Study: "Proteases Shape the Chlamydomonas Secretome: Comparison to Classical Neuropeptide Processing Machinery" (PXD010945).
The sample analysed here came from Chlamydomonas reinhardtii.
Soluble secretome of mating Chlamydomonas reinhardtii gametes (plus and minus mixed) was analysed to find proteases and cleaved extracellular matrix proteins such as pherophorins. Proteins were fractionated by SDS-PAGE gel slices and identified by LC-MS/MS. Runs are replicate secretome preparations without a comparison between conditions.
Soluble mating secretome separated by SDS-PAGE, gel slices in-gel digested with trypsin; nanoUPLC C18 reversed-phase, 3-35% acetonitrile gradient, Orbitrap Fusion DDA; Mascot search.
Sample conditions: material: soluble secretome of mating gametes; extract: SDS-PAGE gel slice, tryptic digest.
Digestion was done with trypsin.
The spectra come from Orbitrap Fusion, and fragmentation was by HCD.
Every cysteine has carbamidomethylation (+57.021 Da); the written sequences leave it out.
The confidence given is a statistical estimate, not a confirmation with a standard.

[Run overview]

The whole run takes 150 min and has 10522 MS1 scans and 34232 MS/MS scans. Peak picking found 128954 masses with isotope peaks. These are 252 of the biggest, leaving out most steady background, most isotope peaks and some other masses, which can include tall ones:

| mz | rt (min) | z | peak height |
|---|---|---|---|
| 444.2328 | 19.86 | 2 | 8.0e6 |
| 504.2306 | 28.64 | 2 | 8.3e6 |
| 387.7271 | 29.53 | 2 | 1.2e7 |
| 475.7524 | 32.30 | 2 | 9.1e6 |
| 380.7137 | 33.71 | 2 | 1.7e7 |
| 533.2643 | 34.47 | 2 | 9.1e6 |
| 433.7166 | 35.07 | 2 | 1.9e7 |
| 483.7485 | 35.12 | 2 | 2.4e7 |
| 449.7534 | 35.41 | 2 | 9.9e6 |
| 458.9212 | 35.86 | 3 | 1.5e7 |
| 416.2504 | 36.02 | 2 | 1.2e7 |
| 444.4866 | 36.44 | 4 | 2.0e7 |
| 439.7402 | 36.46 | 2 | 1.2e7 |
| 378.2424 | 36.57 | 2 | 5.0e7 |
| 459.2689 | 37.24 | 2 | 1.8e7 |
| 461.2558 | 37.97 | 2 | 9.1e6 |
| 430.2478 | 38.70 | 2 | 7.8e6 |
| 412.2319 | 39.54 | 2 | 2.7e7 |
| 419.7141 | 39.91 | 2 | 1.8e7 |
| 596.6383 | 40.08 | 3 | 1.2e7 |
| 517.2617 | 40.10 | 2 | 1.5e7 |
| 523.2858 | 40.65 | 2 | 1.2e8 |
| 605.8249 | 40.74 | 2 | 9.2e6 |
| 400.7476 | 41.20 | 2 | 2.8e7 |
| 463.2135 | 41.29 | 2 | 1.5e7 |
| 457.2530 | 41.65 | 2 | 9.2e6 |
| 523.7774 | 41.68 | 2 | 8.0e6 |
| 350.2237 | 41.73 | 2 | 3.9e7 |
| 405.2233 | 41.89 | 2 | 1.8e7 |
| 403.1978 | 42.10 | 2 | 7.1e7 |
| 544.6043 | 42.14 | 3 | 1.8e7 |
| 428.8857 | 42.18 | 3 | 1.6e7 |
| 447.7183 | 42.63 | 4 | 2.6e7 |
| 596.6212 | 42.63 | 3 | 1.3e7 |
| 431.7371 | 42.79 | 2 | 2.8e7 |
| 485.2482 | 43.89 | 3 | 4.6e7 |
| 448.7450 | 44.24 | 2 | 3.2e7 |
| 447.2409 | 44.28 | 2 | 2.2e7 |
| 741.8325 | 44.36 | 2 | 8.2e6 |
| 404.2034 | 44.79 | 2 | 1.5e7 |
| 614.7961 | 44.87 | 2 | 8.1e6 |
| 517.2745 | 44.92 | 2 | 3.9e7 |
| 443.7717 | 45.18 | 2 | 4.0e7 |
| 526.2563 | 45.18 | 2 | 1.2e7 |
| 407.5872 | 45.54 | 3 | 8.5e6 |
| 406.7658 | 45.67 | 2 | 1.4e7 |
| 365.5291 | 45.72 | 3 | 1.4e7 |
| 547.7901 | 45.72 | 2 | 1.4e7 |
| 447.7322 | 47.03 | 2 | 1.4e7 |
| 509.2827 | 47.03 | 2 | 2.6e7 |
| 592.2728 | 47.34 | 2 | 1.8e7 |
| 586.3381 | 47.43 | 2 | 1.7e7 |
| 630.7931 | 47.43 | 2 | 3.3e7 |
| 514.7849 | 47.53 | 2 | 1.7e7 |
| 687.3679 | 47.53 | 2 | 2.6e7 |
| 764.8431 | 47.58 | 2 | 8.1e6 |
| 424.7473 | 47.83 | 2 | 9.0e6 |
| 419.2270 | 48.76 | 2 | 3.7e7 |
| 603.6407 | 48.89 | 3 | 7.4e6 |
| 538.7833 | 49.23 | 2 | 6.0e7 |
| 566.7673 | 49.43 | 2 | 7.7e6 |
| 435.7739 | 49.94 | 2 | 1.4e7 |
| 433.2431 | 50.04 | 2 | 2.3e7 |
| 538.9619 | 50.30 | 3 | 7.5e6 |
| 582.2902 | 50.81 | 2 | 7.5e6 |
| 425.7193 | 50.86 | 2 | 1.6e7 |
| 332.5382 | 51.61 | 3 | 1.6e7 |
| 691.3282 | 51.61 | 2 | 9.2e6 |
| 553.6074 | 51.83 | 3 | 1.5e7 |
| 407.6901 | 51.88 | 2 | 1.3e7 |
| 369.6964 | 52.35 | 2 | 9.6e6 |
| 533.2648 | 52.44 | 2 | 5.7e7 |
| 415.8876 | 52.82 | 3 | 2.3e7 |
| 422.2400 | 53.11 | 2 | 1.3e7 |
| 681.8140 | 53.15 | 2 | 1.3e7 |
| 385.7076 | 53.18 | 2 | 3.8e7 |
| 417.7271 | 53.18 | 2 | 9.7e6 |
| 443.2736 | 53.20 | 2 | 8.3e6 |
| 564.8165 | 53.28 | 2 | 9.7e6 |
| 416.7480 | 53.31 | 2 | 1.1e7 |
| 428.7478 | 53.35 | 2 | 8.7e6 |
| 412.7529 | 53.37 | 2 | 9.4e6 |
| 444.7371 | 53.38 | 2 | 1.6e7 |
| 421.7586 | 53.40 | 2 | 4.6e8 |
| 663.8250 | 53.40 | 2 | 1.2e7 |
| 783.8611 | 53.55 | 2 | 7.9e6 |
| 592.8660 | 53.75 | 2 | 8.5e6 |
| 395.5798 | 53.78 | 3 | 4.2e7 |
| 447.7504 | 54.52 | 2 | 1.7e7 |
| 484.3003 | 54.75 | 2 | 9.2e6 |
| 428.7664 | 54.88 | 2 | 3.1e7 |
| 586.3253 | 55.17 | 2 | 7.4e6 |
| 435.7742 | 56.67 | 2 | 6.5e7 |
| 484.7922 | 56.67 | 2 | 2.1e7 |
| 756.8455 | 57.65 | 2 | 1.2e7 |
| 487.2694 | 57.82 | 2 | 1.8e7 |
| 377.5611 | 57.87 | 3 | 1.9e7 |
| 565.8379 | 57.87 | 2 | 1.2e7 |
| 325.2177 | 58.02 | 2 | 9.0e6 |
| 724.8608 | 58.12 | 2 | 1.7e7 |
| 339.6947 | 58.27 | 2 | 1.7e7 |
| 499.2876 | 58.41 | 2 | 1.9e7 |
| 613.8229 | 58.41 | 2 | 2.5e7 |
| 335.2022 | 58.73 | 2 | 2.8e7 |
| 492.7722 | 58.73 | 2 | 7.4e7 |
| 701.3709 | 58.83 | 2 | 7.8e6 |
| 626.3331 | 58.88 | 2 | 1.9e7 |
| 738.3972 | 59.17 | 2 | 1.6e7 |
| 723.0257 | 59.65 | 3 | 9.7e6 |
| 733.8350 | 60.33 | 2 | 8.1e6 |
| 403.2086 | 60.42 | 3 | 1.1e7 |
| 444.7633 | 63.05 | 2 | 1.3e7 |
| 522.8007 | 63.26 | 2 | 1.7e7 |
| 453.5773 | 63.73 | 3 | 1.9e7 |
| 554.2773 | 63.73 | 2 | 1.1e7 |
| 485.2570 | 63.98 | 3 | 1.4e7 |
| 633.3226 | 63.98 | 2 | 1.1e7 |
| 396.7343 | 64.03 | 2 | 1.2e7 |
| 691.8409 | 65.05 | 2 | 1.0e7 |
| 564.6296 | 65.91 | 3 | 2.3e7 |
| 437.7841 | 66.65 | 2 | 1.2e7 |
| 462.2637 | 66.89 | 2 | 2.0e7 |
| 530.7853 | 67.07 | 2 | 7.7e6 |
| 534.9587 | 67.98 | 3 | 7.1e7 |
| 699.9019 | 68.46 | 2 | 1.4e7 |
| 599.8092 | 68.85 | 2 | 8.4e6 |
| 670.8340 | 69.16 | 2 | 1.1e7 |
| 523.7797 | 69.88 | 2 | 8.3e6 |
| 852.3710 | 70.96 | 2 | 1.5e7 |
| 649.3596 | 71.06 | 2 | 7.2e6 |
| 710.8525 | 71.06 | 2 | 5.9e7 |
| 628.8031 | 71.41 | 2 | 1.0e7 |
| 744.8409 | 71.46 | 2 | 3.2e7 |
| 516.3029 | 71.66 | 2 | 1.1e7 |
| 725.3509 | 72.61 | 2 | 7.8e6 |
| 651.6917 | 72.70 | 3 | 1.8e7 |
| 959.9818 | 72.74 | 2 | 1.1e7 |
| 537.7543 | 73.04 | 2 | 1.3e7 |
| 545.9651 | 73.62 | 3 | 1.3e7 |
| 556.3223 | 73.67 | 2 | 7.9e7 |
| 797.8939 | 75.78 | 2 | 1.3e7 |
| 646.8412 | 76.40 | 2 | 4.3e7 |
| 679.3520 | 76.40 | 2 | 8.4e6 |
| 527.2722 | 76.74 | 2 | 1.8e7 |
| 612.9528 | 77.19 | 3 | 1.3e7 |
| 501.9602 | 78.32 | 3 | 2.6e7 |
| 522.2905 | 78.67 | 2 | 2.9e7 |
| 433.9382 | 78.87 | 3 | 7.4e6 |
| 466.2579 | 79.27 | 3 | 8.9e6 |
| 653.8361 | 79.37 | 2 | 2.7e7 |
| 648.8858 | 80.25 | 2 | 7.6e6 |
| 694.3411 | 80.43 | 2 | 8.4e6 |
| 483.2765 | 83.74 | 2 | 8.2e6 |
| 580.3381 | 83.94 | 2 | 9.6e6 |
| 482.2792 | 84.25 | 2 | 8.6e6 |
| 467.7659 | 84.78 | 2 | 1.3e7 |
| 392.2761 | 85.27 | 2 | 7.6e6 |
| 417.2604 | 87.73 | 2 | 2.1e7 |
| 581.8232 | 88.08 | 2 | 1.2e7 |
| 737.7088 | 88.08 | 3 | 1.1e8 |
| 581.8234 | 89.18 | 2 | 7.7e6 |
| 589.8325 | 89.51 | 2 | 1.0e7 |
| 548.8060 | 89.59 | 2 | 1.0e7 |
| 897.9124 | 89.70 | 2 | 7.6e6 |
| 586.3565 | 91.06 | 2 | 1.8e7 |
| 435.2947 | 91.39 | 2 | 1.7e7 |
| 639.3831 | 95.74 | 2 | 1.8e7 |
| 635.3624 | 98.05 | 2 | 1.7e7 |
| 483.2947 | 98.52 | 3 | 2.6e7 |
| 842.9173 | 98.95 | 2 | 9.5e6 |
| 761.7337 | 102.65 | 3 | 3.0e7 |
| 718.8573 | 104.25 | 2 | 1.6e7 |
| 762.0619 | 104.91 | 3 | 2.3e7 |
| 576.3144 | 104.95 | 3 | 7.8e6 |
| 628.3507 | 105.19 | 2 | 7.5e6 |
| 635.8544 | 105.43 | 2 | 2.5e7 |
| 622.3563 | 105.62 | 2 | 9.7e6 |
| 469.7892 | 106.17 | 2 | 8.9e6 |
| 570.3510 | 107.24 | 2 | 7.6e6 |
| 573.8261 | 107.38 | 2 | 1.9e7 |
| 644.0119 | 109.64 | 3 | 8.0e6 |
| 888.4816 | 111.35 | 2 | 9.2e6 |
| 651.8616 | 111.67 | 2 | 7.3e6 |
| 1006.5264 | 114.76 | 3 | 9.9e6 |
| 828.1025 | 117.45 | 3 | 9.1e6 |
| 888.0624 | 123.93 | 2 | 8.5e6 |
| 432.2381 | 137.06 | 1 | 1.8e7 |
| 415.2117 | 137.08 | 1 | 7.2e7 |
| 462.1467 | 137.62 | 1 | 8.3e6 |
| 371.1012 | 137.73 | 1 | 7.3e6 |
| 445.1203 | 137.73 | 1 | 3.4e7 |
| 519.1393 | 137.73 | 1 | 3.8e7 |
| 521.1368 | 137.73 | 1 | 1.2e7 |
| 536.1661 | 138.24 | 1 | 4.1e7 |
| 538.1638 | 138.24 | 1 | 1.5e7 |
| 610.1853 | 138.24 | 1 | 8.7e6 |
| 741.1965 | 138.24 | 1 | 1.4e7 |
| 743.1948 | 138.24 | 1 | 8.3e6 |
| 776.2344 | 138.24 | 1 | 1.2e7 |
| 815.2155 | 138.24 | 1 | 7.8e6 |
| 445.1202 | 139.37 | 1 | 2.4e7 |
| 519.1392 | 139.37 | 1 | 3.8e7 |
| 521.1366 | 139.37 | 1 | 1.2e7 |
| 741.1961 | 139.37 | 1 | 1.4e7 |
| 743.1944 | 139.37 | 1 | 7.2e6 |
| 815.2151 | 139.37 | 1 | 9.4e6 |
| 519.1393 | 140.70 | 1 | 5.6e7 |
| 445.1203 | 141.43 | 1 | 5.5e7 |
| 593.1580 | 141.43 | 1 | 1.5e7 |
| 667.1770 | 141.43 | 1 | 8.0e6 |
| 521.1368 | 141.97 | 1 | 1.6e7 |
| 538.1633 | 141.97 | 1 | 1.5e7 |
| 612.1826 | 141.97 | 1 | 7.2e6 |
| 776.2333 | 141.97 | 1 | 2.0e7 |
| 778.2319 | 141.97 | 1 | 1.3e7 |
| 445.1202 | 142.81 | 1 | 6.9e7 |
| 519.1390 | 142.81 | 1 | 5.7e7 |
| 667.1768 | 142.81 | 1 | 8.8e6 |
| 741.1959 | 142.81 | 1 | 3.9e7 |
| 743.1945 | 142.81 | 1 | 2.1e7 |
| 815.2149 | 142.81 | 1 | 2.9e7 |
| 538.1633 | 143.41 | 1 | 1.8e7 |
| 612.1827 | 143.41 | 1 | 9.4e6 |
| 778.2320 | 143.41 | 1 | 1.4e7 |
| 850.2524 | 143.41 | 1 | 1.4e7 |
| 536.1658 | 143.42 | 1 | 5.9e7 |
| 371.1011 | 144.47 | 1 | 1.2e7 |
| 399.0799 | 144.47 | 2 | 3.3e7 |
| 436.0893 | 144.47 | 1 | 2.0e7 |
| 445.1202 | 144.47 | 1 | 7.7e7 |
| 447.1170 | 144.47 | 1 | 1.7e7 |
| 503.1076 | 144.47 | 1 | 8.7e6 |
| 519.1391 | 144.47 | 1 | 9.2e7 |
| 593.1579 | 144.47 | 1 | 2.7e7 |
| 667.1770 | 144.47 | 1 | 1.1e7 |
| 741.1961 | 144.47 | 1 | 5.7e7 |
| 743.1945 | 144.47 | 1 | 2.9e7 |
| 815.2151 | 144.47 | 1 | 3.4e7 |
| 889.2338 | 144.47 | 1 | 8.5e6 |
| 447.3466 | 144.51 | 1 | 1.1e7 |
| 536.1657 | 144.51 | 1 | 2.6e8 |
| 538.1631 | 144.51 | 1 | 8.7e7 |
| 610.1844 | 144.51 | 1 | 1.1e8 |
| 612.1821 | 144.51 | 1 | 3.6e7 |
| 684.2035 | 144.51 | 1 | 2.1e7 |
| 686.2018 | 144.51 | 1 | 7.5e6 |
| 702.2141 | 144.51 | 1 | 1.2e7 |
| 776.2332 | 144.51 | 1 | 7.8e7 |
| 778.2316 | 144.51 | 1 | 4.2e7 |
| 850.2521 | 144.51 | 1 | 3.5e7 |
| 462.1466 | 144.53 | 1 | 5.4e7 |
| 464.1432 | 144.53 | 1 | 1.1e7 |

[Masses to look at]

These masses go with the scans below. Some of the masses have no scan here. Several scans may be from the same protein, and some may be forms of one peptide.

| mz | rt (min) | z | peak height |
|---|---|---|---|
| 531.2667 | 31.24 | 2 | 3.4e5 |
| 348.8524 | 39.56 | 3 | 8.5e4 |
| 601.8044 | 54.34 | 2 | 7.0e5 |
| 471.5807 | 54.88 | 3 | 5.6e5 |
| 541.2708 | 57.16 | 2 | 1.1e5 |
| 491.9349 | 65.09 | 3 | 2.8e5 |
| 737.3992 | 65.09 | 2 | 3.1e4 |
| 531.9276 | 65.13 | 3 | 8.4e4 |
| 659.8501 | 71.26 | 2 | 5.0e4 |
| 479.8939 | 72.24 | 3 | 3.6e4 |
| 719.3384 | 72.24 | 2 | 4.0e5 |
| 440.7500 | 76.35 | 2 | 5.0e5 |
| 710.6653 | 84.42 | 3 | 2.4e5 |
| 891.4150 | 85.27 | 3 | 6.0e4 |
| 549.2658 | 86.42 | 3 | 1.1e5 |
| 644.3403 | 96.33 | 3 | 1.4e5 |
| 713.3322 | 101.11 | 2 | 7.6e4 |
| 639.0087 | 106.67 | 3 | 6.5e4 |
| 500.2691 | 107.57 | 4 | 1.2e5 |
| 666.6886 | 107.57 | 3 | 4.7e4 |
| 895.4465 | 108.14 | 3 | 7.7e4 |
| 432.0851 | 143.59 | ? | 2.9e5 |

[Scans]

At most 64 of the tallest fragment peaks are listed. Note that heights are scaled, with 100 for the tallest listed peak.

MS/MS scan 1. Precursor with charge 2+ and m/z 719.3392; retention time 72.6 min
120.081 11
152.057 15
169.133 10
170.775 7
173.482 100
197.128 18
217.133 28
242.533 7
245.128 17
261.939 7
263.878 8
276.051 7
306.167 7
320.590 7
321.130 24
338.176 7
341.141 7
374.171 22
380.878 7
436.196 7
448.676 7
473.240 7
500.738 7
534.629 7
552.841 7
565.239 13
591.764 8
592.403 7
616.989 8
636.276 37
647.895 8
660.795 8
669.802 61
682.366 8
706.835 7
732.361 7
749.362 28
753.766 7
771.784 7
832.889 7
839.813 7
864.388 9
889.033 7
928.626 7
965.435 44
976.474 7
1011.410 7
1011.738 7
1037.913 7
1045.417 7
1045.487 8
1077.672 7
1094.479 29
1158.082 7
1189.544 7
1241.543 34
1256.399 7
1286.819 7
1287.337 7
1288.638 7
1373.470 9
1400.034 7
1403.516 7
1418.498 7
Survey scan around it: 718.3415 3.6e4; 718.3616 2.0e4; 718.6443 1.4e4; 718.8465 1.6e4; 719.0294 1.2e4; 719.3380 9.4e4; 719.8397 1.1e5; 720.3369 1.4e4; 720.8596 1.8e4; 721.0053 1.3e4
Ion assignments: 120.08 is imm. F, 169.13 is a2+, 197.13 is b2+, 374.17 is internal PFE, 436.20 is y3+, 473.24 is b4+, 565.24 is y4+, 636.28 is y5+, 660.80 is y11-H2O++, 669.80 is y11++, 749.36 is y6+, 864.39 is y7+, 965.44 is y8+, 1094.48 is y9+, 1241.54 is y10+
Likeliest peptide: VPFETDLAETCR (very strong, 99%)
Protein: NADP-dependent oxidoreductase domain-containing protein (CHLRE_10g461900v5, A0A2K3DBZ5)

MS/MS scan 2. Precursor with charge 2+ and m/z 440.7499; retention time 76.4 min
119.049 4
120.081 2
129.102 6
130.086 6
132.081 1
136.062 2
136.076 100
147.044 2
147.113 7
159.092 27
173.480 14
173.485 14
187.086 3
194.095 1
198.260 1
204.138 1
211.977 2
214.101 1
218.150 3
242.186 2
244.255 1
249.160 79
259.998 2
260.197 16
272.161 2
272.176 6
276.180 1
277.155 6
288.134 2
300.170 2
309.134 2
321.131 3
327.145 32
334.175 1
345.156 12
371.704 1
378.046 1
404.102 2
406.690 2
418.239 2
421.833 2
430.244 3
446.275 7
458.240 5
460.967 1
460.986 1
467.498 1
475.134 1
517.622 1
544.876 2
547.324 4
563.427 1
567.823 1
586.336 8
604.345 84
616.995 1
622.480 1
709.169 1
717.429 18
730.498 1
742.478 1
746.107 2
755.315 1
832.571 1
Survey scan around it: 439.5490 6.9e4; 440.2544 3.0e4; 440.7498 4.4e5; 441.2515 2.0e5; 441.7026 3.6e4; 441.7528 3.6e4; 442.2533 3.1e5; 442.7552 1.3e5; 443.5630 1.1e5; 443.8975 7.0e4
Ion assignments: 129.10 is y1-H2O+, 130.09 is y1-NH3+, 136.08 is imm. Y, 147.11 is y1+, 159.09 is imm. W, 242.19 is y2-H2O+, 249.16 is a2+, 260.20 is y2+, 272.16 is internal IGT, 272.18 is internal WL-CO, 277.16 is b2+, 288.13 is internal TW, 300.17 is internal WL, 327.15 is internal GTW-H2O, 334.18 is b3+, 345.16 is internal GTW, 446.28 is y3+, 458.24 is internal IGTW, 547.32 is y4+, 586.34 is y5-H2O+, 604.35 is y5+, 717.43 is y6+
Likeliest peptide: YIGTWLK (very strong, 99%)
Protein: NADP-dependent oxidoreductase domain-containing protein (CHLRE_10g461900v5, A0A2K3DBZ5)

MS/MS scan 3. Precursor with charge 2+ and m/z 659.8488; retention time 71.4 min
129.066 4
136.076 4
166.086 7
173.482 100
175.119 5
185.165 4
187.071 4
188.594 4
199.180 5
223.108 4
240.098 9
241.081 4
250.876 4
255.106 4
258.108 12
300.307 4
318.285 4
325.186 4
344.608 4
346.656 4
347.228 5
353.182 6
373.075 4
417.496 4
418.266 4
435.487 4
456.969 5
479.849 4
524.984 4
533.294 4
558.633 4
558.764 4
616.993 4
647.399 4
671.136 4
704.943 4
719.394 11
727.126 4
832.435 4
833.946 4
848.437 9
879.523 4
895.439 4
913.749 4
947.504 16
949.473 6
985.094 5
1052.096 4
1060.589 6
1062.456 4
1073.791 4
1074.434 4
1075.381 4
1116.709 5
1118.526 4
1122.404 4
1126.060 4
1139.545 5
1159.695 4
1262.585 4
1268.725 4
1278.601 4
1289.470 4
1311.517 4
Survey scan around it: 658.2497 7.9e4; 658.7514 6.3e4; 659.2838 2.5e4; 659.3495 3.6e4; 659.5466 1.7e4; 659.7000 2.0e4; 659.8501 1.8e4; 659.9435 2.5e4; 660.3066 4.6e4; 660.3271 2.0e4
Ion assignments: 240.10 is b2-H2O+, 241.08 is b2-NH3+, 258.11 is b2+, 347.23 is y3+, 353.18 is b3-H2O+, 418.27 is y4+, 533.29 is y5+, 719.39 is y7+, 848.44 is y8+, 947.50 is y9+, 1060.59 is y10+
Likeliest peptide: EQIVESVDASLK as its M+1 isotope (very strong, 99%)
Protein: NADP-dependent oxidoreductase domain-containing protein (CHLRE_10g461900v5, A0A2K3DBZ5)

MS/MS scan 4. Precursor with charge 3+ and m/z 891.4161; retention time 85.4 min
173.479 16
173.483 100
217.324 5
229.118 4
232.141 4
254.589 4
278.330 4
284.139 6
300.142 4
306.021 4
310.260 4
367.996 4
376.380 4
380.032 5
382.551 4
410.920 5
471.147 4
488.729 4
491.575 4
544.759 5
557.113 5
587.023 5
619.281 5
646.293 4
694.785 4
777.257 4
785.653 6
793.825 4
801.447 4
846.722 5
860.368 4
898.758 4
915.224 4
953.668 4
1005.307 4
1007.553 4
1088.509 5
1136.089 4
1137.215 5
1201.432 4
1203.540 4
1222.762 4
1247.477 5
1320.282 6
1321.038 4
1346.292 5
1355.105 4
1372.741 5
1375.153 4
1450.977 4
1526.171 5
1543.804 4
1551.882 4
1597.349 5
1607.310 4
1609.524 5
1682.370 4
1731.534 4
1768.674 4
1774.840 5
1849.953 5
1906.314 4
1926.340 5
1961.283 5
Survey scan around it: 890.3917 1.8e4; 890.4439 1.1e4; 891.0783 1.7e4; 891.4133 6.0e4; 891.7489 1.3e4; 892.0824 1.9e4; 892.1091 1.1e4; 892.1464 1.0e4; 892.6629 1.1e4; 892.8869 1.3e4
Ion assignments: 229.12 is b2+, 232.14 is y2+, 544.76 is y11++, 619.28 is y7+, 1088.51 is y11+, 1203.54 is y12+
Likeliest peptide: VEAAQEGGEQEQVIDPWSVSGGADGR as its M+1 isotope (weak, 60%)
Protein: Tryptophan--tRNA ligase, cytoplasmic (CHLRE_12g522350v5, A8J5U1), if the peptide is right

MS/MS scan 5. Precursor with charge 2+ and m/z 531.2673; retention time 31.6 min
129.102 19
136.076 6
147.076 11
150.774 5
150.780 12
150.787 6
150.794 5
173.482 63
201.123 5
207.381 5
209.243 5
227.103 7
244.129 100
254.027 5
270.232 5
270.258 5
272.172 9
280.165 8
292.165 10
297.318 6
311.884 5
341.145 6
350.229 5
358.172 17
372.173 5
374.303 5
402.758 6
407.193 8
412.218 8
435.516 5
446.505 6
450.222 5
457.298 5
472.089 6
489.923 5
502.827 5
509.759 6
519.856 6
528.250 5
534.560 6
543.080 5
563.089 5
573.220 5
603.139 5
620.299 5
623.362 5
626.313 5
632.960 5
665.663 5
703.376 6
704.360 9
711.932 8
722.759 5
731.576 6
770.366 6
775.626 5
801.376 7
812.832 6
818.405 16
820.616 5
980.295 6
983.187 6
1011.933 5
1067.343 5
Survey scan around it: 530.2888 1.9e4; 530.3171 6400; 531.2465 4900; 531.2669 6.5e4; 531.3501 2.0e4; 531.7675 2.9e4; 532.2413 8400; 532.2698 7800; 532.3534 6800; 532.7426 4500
Ion assignments: 136.08 is imm. Y, 147.08 is y1+, 227.10 is y2-NH3+, 244.13 is y2+, 292.17 is b2+, 341.15 is y3-NH3+, 358.17 is y3+, 407.19 is b3+, 412.22 is internal PTVN, 704.36 is b6+, 770.37 is y7+, 801.38 is b7-NH3+, 818.41 is b7+
Likeliest peptide: YKDPTVNPQ (very strong, 99%)
Protein: NADP-dependent oxidoreductase domain-containing protein (CHLRE_10g461900v5, A0A2K3DBZ5)

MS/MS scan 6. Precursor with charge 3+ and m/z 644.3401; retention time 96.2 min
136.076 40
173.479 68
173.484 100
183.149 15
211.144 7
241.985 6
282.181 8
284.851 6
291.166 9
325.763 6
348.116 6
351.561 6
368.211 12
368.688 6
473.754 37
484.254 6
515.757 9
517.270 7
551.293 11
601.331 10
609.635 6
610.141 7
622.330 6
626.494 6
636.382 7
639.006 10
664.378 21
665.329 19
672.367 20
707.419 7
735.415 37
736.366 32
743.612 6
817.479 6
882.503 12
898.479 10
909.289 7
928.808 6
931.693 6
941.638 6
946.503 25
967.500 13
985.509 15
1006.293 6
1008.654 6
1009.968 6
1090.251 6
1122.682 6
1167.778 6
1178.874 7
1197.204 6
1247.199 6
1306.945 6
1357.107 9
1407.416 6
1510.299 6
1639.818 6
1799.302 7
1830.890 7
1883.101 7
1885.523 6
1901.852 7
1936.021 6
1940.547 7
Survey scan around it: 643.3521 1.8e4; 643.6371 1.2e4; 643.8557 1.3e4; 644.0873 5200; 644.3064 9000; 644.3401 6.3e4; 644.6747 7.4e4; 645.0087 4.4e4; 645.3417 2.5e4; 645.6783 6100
Ion assignments: 136.08 is imm. Y, 282.18 is internal PLA, 291.17 is y3+, 368.21 is b7++, 368.69 is y8++, 473.75 is y10++, 484.25 is b9-H2O++, 517.27 is y11++, 551.29 is b5+, 601.33 is y7-CH4SO+, 636.38 is a6+, 664.38 is b6+, 665.33 is y7+, 672.37 is y8-CH4SO+, 707.42 is a7+, 735.42 is b7+, 736.37 is y8+, 882.50 is y10-CH4SO+, 898.48 is b8+, 946.50 is y10+, 967.50 is b9-H2O+, 985.51 is b9+
Likeliest peptide: HNVSLLAYSPLAGGM(ox)LSGK (strong, 90%)
Protein: NADP-dependent oxidoreductase domain-containing protein (CHLRE_10g461900v5, A0A2K3DBZ5)

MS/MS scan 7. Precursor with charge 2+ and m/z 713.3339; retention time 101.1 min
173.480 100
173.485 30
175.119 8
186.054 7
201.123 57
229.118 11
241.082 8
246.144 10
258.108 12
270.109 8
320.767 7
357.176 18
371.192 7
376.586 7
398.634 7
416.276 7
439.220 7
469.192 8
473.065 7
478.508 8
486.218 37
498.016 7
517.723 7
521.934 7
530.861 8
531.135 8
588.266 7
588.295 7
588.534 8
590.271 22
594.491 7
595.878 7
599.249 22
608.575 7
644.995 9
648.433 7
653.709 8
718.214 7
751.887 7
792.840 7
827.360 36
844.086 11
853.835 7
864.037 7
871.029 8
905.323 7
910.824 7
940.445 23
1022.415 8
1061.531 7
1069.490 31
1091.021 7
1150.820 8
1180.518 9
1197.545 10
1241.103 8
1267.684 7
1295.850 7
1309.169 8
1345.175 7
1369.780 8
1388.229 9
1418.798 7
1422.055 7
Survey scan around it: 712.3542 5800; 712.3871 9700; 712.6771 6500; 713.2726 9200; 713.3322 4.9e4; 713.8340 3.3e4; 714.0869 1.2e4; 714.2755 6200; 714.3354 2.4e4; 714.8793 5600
Ion assignments: 201.12 is a2+, 229.12 is b2+, 357.18 is b3+, 371.19 is internal LQE, 439.22 is y3+, 469.19 is b4-NH3+, 486.22 is b4+, 590.27 is y9-H2O++, 599.25 is y4+, 827.36 is y6+, 940.45 is y7+, 1069.49 is y8+, 1180.52 is y9-NH3+, 1197.55 is y9+
Likeliest peptide: DLQEILDCYEK (very strong, 99%)
Protein: Tryptophan--tRNA ligase, cytoplasmic (CHLRE_12g522350v5, A8J5U1)

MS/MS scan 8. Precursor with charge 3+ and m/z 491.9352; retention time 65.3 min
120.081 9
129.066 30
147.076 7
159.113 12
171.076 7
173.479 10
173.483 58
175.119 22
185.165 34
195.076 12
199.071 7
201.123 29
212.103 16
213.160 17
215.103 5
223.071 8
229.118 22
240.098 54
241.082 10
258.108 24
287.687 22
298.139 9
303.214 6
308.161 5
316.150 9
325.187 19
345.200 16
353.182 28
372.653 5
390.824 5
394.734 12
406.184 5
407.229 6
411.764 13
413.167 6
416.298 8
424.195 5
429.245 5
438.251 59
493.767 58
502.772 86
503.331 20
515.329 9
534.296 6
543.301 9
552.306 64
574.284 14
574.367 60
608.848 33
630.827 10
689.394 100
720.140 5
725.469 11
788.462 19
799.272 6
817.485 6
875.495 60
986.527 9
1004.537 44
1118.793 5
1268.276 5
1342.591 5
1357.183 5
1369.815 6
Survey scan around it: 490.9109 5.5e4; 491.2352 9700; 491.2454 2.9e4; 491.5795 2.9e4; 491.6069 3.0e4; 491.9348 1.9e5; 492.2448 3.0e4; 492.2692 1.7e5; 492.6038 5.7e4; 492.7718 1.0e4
Ion assignments: 175.12 is y1+, 185.17 is internal IV-CO, 201.12 is internal SL, 213.16 is internal IV, 215.10 is internal VD, 229.12 is internal VE, 240.10 is b2-H2O+, 241.08 is b2-NH3+, 258.11 is b2+, 287.69 is y5++, 298.14 is internal VES-H2O, 303.21 is y2+, 316.15 is internal VES, 345.20 is y6++, 353.18 is b3-H2O+, 394.73 is y7++, 416.30 is y3+, 429.25 is y8-H2O++, 438.25 is y8++, 493.77 is y9-H2O++, 502.77 is y9++, 503.33 is y4+, 543.30 is y10-H2O++, 552.31 is y10++, 574.37 is y5+, 608.85 is y11++, 689.39 is y6+, 788.46 is y7+, 875.50 is y8+, 986.53 is y9-H2O+, 1004.54 is y9+
Likeliest peptide: EQIVESVDASLKR (very strong, 99%)
Protein: NADP-dependent oxidoreductase domain-containing protein (CHLRE_10g461900v5, A0A2K3DBZ5)

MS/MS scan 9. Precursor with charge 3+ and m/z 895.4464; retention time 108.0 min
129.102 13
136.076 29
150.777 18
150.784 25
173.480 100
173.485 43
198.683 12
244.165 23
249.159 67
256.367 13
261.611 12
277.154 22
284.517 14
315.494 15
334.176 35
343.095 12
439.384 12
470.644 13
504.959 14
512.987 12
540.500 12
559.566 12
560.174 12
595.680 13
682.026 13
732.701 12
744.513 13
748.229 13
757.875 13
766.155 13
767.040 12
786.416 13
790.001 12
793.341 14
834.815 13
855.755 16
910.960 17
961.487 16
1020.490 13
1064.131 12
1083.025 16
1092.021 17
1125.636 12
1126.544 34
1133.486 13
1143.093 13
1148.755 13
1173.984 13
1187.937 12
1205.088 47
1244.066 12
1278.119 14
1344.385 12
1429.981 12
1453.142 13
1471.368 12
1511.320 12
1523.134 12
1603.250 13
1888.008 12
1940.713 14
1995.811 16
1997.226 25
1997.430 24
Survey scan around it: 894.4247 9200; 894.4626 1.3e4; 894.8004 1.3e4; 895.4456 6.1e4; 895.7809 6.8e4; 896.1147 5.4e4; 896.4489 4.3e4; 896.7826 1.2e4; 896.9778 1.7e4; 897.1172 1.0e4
Ion assignments: 129.10 is y1-H2O+, 136.08 is imm. Y, 244.17 is y2+, 249.16 is a2+, 277.15 is b2+, 334.18 is b3+, 910.96 is y18++, 961.49 is y19++, 1083.03 is y21++, 1126.54 is y22++
Likeliest peptide: YIGVSNETSYGVSEFSHLAASAGLPK (strong, 90%)
Protein: NADP-dependent oxidoreductase domain-containing protein (CHLRE_10g461900v5, A0A2K3DBZ5)

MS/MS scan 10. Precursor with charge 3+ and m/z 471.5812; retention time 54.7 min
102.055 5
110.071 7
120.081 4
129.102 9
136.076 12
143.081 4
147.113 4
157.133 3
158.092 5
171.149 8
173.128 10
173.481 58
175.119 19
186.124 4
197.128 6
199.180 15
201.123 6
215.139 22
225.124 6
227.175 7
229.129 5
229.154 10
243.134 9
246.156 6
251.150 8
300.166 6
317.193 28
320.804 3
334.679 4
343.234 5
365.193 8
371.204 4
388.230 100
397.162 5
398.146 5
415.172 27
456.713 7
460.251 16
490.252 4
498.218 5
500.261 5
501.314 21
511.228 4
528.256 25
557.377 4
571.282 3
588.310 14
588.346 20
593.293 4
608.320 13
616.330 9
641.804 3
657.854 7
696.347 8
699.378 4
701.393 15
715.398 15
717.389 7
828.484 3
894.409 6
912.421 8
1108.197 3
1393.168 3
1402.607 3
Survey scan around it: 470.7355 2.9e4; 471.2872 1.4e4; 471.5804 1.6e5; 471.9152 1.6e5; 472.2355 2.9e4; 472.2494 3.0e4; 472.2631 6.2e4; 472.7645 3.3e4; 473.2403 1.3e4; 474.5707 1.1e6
Ion assignments: 102.06 is imm. E, 110.07 is imm. H, 136.08 is imm. Y, 143.08 is internal AA, 158.09 is y1-NH3+, 173.13 is internal SL-CO, 175.12 is y1+, 201.12 is internal SL, 229.13 is y2-NH3+, 246.16 is y2+, 251.15 is internal HL, 300.17 is y3-NH3+, 317.19 is y3+, 365.19 is internal NHL, 371.20 is y4-NH3+, 388.23 is y4+, 397.16 is b3-H2O+, 398.15 is b3-NH3+, 415.17 is b3+, 456.71 is b8++, 500.26 is a4+, 501.31 is y5+, 511.23 is b4-NH3+, 528.26 is b4+, 588.35 is y6+, 616.33 is y12-H2O++, 696.35 is b6+, 699.38 is y7-H2O+, 717.39 is y7+, 894.41 is b8-H2O+, 912.42 is b8+
Likeliest peptide: YNHLPAESLAAAR (very strong, 99%)
Protein: NADP-dependent oxidoreductase domain-containing protein (CHLRE_10g461900v5, A0A2K3DBZ5)

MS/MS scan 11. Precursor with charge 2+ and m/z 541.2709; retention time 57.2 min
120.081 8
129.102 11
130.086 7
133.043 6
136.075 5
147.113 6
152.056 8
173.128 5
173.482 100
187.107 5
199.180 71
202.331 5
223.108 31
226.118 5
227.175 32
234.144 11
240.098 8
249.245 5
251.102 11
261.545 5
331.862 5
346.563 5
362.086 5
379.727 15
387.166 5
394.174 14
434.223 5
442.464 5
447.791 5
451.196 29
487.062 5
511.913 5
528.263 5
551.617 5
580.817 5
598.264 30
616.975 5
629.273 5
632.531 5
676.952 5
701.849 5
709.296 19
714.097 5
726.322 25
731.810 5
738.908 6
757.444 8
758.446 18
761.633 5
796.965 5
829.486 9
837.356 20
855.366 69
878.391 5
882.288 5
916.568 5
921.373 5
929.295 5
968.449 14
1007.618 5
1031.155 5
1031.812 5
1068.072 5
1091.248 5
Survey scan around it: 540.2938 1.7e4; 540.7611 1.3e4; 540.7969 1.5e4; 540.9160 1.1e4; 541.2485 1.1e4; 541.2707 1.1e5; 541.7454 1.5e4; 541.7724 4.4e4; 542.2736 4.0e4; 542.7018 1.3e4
Ion assignments: 120.08 is imm. F, 129.10 is y1-H2O+, 130.09 is y1-NH3+, 133.04 is imm. C(cam), 147.11 is y1+, 199.18 is a2+, 227.18 is b2+, 234.14 is y2+, 394.17 is y3+, 451.20 is y4+, 598.26 is y5+, 709.30 is y6-NH3+, 726.32 is y6+, 837.36 is y7-H2O+, 855.37 is y7+, 968.45 is y8+
Likeliest peptide: LLEQFGCSK (very strong, 99%)
Protein: Tryptophan--tRNA ligase, cytoplasmic (CHLRE_12g522350v5, A8J5U1)

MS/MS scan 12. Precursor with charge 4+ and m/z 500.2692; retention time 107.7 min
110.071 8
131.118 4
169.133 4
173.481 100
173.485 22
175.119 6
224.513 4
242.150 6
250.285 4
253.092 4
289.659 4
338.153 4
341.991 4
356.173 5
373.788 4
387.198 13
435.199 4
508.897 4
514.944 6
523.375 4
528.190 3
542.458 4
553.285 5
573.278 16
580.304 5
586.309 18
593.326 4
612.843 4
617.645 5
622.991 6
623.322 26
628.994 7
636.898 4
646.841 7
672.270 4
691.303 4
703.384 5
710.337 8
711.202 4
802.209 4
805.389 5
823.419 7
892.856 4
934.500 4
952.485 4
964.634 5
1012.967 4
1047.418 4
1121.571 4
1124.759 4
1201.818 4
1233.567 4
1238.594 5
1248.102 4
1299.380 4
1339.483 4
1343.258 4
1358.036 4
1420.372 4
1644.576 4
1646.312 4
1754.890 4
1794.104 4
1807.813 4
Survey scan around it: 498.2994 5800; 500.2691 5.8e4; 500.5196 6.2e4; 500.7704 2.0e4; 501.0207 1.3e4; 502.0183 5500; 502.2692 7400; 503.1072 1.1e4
Ion assignments: 110.07 is imm. H, 175.12 is y1+, 242.15 is b2+, 387.20 is y3+, 514.94 is y12+++, 553.29 is y13+++, 573.28 is y4+, 586.31 is y14+++, 628.99 is y15+++, 646.84 is y10++, 703.38 is y11++, 710.34 is y5+, 823.42 is y6+, 934.50 is b8+
Likeliest peptide: LQVDHIDLLQIHWPDR (very strong, 99%)
Protein: NADP-dependent oxidoreductase domain-containing protein (CHLRE_10g461900v5, A0A2K3DBZ5)

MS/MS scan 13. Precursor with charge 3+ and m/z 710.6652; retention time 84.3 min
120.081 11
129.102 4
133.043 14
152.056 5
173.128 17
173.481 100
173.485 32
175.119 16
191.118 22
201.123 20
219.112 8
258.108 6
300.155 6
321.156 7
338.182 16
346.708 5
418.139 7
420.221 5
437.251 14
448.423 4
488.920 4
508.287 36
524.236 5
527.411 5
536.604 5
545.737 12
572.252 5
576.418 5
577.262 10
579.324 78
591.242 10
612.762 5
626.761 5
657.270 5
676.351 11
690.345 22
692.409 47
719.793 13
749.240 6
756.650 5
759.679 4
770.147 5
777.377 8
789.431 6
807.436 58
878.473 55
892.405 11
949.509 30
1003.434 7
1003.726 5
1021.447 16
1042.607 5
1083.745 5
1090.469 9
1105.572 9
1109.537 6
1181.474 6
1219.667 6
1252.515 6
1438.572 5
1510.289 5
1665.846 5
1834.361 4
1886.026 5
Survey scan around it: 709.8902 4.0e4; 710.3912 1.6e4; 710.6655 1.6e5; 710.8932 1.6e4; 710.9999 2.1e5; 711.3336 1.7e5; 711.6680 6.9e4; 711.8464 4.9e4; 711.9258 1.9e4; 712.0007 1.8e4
Ion assignments: 120.08 is imm. F, 133.04 is imm. C(cam), 173.13 is internal IS-CO, 175.12 is y1+, 191.12 is a2+, 201.12 is internal IS, 219.11 is b2+, 258.11 is internal AAD, 300.16 is internal ADI, 321.16 is y2-NH3+, 338.18 is y2+, 346.71 is y6++, 418.14 is internal CAAD, 420.22 is y3-NH3+, 437.25 is y3+, 508.29 is y4+, 577.26 is b5+, 579.32 is y5+, 591.24 is b10++, 626.76 is b11++, 690.35 is b6+, 692.41 is y6+, 719.79 is b13++, 777.38 is b7+, 789.43 is y7-H2O+, 807.44 is y7+, 878.47 is y8+, 892.41 is b8+, 949.51 is y9+, 1003.43 is b9-H2O+, 1021.45 is b9+, 1109.54 is y10+, 1181.47 is b10+, 1252.52 is b11+, 1438.57 is b13+
Likeliest peptide: AFDKDISDECAADIAAVYR (very strong, 99%)
Protein: NADP-dependent oxidoreductase domain-containing protein (CHLRE_10g461900v5, A0A2K3DBZ5)

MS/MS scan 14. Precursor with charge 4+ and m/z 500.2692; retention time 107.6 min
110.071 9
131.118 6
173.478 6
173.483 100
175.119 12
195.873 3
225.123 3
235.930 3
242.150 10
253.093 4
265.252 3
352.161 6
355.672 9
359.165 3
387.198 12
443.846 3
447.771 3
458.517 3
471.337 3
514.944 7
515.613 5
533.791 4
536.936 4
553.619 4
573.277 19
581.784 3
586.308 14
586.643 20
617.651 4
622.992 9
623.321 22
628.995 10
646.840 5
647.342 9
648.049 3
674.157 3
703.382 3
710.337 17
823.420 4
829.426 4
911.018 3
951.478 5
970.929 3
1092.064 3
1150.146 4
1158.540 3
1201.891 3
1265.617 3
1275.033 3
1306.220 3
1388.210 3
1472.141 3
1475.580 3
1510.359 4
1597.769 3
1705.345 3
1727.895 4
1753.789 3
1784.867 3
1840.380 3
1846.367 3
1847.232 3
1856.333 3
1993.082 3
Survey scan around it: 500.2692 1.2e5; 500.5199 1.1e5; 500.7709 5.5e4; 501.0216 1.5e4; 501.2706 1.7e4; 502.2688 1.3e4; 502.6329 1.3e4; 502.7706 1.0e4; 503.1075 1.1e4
Same precursor as scan 12 and at about the same time. The peaks in common include that scan's y4+, y5+, y6+, y10++, y11++, y12+++, y14+++ and y15+++.
Ion assignments: 110.07 is imm. H, 175.12 is y1+, 225.12 is b2-NH3+, 242.15 is b2+, 352.16 is internal VDH, 355.67 is y5++, 387.20 is y3+, 514.94 is y12+++, 573.28 is y4+, 586.31 is y14+++, 586.64 is y14+++ 13C, 629.00 is y15+++, 646.84 is y10++, 703.38 is y11++, 710.34 is y5+, 823.42 is y6+, 829.43 is y13++, 951.48 is y7+
Likeliest peptide: LQVDHIDLLQIHWPDR (very strong, 99%)
Protein: NADP-dependent oxidoreductase domain-containing protein (CHLRE_10g461900v5, A0A2K3DBZ5)

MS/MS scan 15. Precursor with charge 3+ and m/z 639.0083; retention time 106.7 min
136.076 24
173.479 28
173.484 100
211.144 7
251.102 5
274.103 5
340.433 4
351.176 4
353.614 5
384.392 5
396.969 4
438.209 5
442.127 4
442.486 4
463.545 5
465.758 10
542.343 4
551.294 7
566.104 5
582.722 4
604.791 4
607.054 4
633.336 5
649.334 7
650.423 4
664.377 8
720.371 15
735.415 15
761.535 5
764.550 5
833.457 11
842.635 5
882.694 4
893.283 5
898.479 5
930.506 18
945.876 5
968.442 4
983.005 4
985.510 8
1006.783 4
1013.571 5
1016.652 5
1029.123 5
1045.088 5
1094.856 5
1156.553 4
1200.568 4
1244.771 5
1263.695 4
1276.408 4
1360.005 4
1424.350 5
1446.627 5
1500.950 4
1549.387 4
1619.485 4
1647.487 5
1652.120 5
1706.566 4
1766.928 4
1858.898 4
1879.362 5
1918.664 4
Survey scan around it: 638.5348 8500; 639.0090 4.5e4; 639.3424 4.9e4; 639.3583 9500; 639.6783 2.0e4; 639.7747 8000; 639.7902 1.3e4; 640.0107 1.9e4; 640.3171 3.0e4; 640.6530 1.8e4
Compared with scan 6, this peptide measures about 16.00 Da lighter. The peaks in common include that scan's b5+, b6+, b7+, b8+ and b9+. Shifted by that mass, divided by the ion's charge: that scan's y7+ to 649.33, y8+ to 720.37, y10+ to 930.51, y10++ to 465.76.
Ion assignments: 136.08 is imm. Y, 351.18 is b3+, 438.21 is b4+, 465.76 is y10++, 551.29 is b5+, 633.34 is prec-NH3+++, 649.33 is y7+, 664.38 is b6+, 720.37 is y8+, 735.42 is b7+, 833.46 is y9+, 898.48 is b8+, 930.51 is y10+, 985.51 is b9+
Likeliest peptide: HNVSLLAYSPLAGGMLSGK (very strong, 99%)
Protein: NADP-dependent oxidoreductase domain-containing protein (CHLRE_10g461900v5, A0A2K3DBZ5)

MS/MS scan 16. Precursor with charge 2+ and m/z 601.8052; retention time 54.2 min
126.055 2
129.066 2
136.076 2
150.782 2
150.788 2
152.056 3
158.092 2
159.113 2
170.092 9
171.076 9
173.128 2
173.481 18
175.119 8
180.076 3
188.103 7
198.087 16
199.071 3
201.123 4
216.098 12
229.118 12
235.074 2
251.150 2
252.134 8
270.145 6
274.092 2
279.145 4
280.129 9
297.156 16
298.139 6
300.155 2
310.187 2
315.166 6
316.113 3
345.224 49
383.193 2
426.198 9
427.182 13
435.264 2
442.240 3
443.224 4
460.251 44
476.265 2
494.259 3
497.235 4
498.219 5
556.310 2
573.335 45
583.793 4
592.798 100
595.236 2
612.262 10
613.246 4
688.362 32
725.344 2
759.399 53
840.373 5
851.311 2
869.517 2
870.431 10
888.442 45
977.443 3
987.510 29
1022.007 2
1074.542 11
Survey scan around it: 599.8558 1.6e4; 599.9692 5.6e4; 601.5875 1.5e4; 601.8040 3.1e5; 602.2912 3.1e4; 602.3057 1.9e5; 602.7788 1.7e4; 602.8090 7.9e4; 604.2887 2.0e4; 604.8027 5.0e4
Ion assignments: no ion series assigned
Likeliest peptide: unidentified

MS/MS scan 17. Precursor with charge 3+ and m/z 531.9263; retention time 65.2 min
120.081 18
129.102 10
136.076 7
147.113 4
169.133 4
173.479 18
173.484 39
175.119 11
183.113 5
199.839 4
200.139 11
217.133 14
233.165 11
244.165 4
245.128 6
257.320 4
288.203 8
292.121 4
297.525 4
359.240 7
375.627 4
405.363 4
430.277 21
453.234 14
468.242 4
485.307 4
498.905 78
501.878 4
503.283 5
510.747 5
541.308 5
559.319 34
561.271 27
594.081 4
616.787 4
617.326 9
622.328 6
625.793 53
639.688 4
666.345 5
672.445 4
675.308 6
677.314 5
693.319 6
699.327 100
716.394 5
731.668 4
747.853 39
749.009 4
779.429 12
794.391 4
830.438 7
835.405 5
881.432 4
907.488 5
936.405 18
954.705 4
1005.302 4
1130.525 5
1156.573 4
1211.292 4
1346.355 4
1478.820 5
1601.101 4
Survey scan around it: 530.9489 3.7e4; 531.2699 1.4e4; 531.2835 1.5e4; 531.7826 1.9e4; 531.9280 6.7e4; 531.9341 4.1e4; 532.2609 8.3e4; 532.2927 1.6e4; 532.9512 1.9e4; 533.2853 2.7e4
Ion assignments: 120.08 is imm. F, 169.13 is a2+, 175.12 is y1+, 453.23 is y7++, 498.91 is y12+++, 510.75 is y8++, 561.27 is y9++, 616.79 is y10-H2O++, 625.79 is y10++, 699.33 is y11++, 747.85 is y12++
Likeliest peptide: VPFETDLAETCRR (very strong, 99%)
Protein: NADP-dependent oxidoreductase domain-containing protein (CHLRE_10g461900v5, A0A2K3DBZ5)
Looks chimeric with: KGNEYTAGDVEAALR [z=3] - 288.20 is y2+, 359.24 is y3+, 430.28 is y4+, 559.32 is y5+, 693.32 is b6+, 830.44 is y8+, 936.41 is b9+

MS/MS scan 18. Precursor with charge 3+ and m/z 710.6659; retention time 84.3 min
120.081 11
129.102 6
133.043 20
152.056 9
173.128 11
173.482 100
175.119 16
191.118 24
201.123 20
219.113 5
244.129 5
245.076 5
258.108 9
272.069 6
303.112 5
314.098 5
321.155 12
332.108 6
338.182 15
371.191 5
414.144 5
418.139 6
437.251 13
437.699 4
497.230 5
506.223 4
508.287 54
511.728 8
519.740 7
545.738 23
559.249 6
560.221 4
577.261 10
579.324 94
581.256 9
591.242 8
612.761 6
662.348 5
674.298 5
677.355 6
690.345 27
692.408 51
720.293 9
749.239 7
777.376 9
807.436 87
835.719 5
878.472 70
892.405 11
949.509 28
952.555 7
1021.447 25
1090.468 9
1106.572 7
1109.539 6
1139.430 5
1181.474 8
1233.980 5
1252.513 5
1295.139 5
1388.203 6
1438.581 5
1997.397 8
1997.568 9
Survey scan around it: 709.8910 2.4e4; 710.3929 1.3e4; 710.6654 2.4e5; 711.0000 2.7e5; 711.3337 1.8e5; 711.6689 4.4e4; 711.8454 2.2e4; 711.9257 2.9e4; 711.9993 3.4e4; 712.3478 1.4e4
The same precursor as scan 13 and at about the same time. Recurring here: scan 13's y3+, y4+, y5+, y6+, y7+, y8+, y9+ and y10+.
Ion assignments: 120.08 is imm. F, 133.04 is imm. C(cam), 173.13 is internal IS-CO, 175.12 is y1+, 191.12 is a2+, 201.12 is internal IS, 219.11 is b2+, 244.13 is internal DK, 245.08 is internal DE, 258.11 is internal AAD, 303.11 is internal CAA, 314.10 is internal SDE-H2O, 321.16 is y2-NH3+, 332.11 is internal SDE, 338.18 is y2+, 371.19 is internal AADI, 418.14 is internal CAAD, 437.25 is y3+, 437.70 is b8-H2O++, 506.22 is internal FDKD, 508.29 is y4+, 559.25 is b5-H2O+, 577.26 is b5+, 579.32 is y5+, 591.24 is b10++, 662.35 is a6+, 690.35 is b6+, 692.41 is y6+, 777.38 is b7+, 807.44 is y7+, 878.47 is y8+, 892.41 is b8+, 949.51 is y9+, 1021.45 is b9+, 1109.54 is y10+, 1181.47 is b10+, 1252.51 is b11+, 1438.58 is b13+
Likeliest peptide: AFDKDISDECAADIAAVYR (very strong, 99%)
Protein: NADP-dependent oxidoreductase domain-containing protein (CHLRE_10g461900v5, A0A2K3DBZ5)

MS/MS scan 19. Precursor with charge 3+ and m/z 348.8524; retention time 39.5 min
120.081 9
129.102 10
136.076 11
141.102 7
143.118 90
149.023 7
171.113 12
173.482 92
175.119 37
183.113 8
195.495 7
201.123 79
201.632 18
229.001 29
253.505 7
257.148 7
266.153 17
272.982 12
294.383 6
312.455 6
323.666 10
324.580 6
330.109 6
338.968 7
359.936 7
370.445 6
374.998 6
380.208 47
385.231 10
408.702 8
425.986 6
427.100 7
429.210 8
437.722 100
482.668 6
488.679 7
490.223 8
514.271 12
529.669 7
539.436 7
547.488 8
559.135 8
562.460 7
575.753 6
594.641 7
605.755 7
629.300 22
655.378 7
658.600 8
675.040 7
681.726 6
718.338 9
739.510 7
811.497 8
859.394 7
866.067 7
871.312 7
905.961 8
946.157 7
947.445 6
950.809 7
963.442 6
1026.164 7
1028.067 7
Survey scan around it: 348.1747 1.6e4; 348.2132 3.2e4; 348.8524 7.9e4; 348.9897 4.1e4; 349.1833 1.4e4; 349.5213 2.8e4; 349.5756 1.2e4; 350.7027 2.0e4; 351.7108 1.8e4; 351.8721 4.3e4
Ion assignments: 143.12 is a2+, 171.11 is b2+, 175.12 is y1+, 201.63 is y3++, 257.15 is y4-H2O++, 266.15 is y4++, 323.67 is y5++, 380.21 is y6++, 385.23 is y3-NH3+, 429.21 is y7-NH3++, 437.72 is y7++, 514.27 is y4-NH3+, 629.30 is y5-NH3+
Likeliest peptide: GLDIDEARR (very strong, 99%)
Protein: Tryptophan--tRNA ligase, cytoplasmic (CHLRE_12g522350v5, A8J5U1)

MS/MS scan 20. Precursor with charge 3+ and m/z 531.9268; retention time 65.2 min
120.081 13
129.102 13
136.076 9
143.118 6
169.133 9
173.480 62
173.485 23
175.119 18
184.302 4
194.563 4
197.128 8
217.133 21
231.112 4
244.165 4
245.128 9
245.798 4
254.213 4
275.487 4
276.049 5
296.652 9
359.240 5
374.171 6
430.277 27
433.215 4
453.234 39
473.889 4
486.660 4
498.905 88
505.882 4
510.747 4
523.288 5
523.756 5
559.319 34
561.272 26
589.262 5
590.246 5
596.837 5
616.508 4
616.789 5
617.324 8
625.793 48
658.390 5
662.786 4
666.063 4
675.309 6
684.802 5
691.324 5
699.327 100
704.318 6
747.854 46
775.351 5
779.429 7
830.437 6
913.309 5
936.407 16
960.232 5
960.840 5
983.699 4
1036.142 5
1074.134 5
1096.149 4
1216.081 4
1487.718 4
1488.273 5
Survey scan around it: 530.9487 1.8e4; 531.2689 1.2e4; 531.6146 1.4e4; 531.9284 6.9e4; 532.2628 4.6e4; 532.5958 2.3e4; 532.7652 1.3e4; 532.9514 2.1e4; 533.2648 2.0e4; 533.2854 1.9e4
Same precursor as scan 17 and at about the same time. The peaks in common include scan 17's y1+, y7++, y8++, y9++, y10++, y11++, y12++ and y12+++.
Ion assignments: 120.08 is imm. F, 169.13 is a2+, 175.12 is y1+, 197.13 is b2+, 217.13 is internal PF-CO, 245.13 is internal PF, 296.65 is y4++, 374.17 is internal PFE, 453.23 is y7++, 498.91 is y12+++, 510.75 is y8++, 561.27 is y9++, 590.25 is internal PFETD, 616.79 is y10-H2O++, 625.79 is y10++, 699.33 is y11++, 704.32 is y5-NH3+, 747.85 is y12++, 775.35 is y6-NH3+
Likeliest peptide: VPFETDLAETCRR (very strong, 99%)
Protein: NADP-dependent oxidoreductase domain-containing protein (CHLRE_10g461900v5, A0A2K3DBZ5)
Looks chimeric with: KGNEYTAGDVEAALR [z=3] - 359.24 is y3+, 430.28 is y4+, 559.32 is y5+, 658.39 is y6+, 830.44 is y8+, 936.41 is b9+

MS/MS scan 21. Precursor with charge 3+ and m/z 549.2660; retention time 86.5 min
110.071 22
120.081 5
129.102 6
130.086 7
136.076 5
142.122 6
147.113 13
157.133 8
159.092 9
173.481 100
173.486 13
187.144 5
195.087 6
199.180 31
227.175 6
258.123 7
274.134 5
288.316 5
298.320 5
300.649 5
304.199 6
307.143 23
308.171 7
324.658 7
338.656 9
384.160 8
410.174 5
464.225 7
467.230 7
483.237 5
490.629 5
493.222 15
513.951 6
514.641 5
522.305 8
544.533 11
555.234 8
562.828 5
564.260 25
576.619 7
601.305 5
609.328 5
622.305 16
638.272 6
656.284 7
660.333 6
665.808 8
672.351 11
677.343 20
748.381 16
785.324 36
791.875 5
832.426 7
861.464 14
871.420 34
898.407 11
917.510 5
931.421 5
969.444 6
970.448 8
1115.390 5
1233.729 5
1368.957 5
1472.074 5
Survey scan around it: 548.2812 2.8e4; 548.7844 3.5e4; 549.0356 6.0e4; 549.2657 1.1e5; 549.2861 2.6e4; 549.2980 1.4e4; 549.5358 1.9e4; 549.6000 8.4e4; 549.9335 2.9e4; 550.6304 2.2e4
Ion assignments: 110.07 is imm. H, 129.10 is y1-H2O+, 130.09 is y1-NH3+, 147.11 is y1+, 159.09 is imm. W, 195.09 is b2+, 307.14 is y2+, 308.17 is b3+, 384.16 is b7-H2O++, 493.22 is y3+, 555.23 is b5+, 564.26 is y4+, 638.27 is b6-H2O+, 656.28 is b6+, 677.34 is y5+, 748.38 is y6+, 785.32 is b7+, 861.46 is y7+, 898.41 is b8+, 969.44 is b9+
Likeliest peptide: HGLSCTELALAWCK (very strong, 99%)
Protein: NADP-dependent oxidoreductase domain-containing protein (CHLRE_10g461900v5, A0A2K3DBZ5)

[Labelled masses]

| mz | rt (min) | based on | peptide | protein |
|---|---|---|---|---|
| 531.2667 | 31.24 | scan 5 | YKDPTVNPQ | NADP-dependent oxidoreductase domain-containing protein (A0A2K3DBZ5) |
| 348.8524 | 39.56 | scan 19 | GLDIDEARR | Tryptophan--tRNA ligase, cytoplasmic (A8J5U1) |
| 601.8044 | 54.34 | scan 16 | unassigned | - |
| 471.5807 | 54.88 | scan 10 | YNHLPAESLAAAR | NADP-dependent oxidoreductase domain-containing protein (A0A2K3DBZ5) |
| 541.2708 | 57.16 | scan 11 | LLEQFGCSK | Tryptophan--tRNA ligase, cytoplasmic (A8J5U1) |
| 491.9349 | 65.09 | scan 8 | EQIVESVDASLKR | NADP-dependent oxidoreductase domain-containing protein (A0A2K3DBZ5) |
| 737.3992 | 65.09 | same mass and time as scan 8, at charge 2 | EQIVESVDASLKR | NADP-dependent oxidoreductase domain-containing protein (A0A2K3DBZ5) |
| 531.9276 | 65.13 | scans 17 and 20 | VPFETDLAETCRR | NADP-dependent oxidoreductase domain-containing protein (A0A2K3DBZ5) |
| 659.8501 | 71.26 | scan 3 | EQIVESVDASLK as its M+1 isotope | NADP-dependent oxidoreductase domain-containing protein (A0A2K3DBZ5) |
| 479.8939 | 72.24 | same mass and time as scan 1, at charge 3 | VPFETDLAETCR | NADP-dependent oxidoreductase domain-containing protein (A0A2K3DBZ5) |
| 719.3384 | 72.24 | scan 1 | VPFETDLAETCR | NADP-dependent oxidoreductase domain-containing protein (A0A2K3DBZ5) |
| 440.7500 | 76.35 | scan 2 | YIGTWLK | NADP-dependent oxidoreductase domain-containing protein (A0A2K3DBZ5) |
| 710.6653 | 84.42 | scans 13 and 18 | AFDKDISDECAADIAAVYR | NADP-dependent oxidoreductase domain-containing protein (A0A2K3DBZ5) |
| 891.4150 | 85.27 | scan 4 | VEAAQEGGEQEQVIDPWSVSGGADGR as its M+1 isotope (uncertain) | Tryptophan--tRNA ligase, cytoplasmic (A8J5U1), if the peptide is right |
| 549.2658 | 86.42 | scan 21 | HGLSCTELALAWCK | NADP-dependent oxidoreductase domain-containing protein (A0A2K3DBZ5) |
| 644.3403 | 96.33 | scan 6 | HNVSLLAYSPLAGGM(ox)LSGK | NADP-dependent oxidoreductase domain-containing protein (A0A2K3DBZ5) |
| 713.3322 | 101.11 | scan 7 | DLQEILDCYEK | Tryptophan--tRNA ligase, cytoplasmic (A8J5U1) |
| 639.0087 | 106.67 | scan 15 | HNVSLLAYSPLAGGMLSGK | NADP-dependent oxidoreductase domain-containing protein (A0A2K3DBZ5) |
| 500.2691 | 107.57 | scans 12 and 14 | LQVDHIDLLQIHWPDR | NADP-dependent oxidoreductase domain-containing protein (A0A2K3DBZ5) |
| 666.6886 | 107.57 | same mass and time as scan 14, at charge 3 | LQVDHIDLLQIHWPDR | NADP-dependent oxidoreductase domain-containing protein (A0A2K3DBZ5) |
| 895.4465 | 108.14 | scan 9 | YIGVSNETSYGVSEFSHLAASAGLPK | NADP-dependent oxidoreductase domain-containing protein (A0A2K3DBZ5) |
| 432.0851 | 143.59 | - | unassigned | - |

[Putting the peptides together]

- Scans 1, 2, 3, 5, 6, 8, 9, 10, 12, 13, 14, 15, 17, 18, 20 and 21: 12 peptides of NADP-dependent oxidoreductase domain-containing protein (CHLRE_10g461900v5, A0A2K3DBZ5). These scans cover residues 109-115, 152-180, 220-245, 259-303, 333-346, 370-388 and 390-398 of its 398 residues.
- Scans 7, 11 and 19: 3 peptides of Tryptophan--tRNA ligase, cytoplasmic (CHLRE_12g522350v5, A8J5U1). These scans cover residues 39-47, 78-88 and 141-149 of its 403 residues. Scan 4 may belong here too.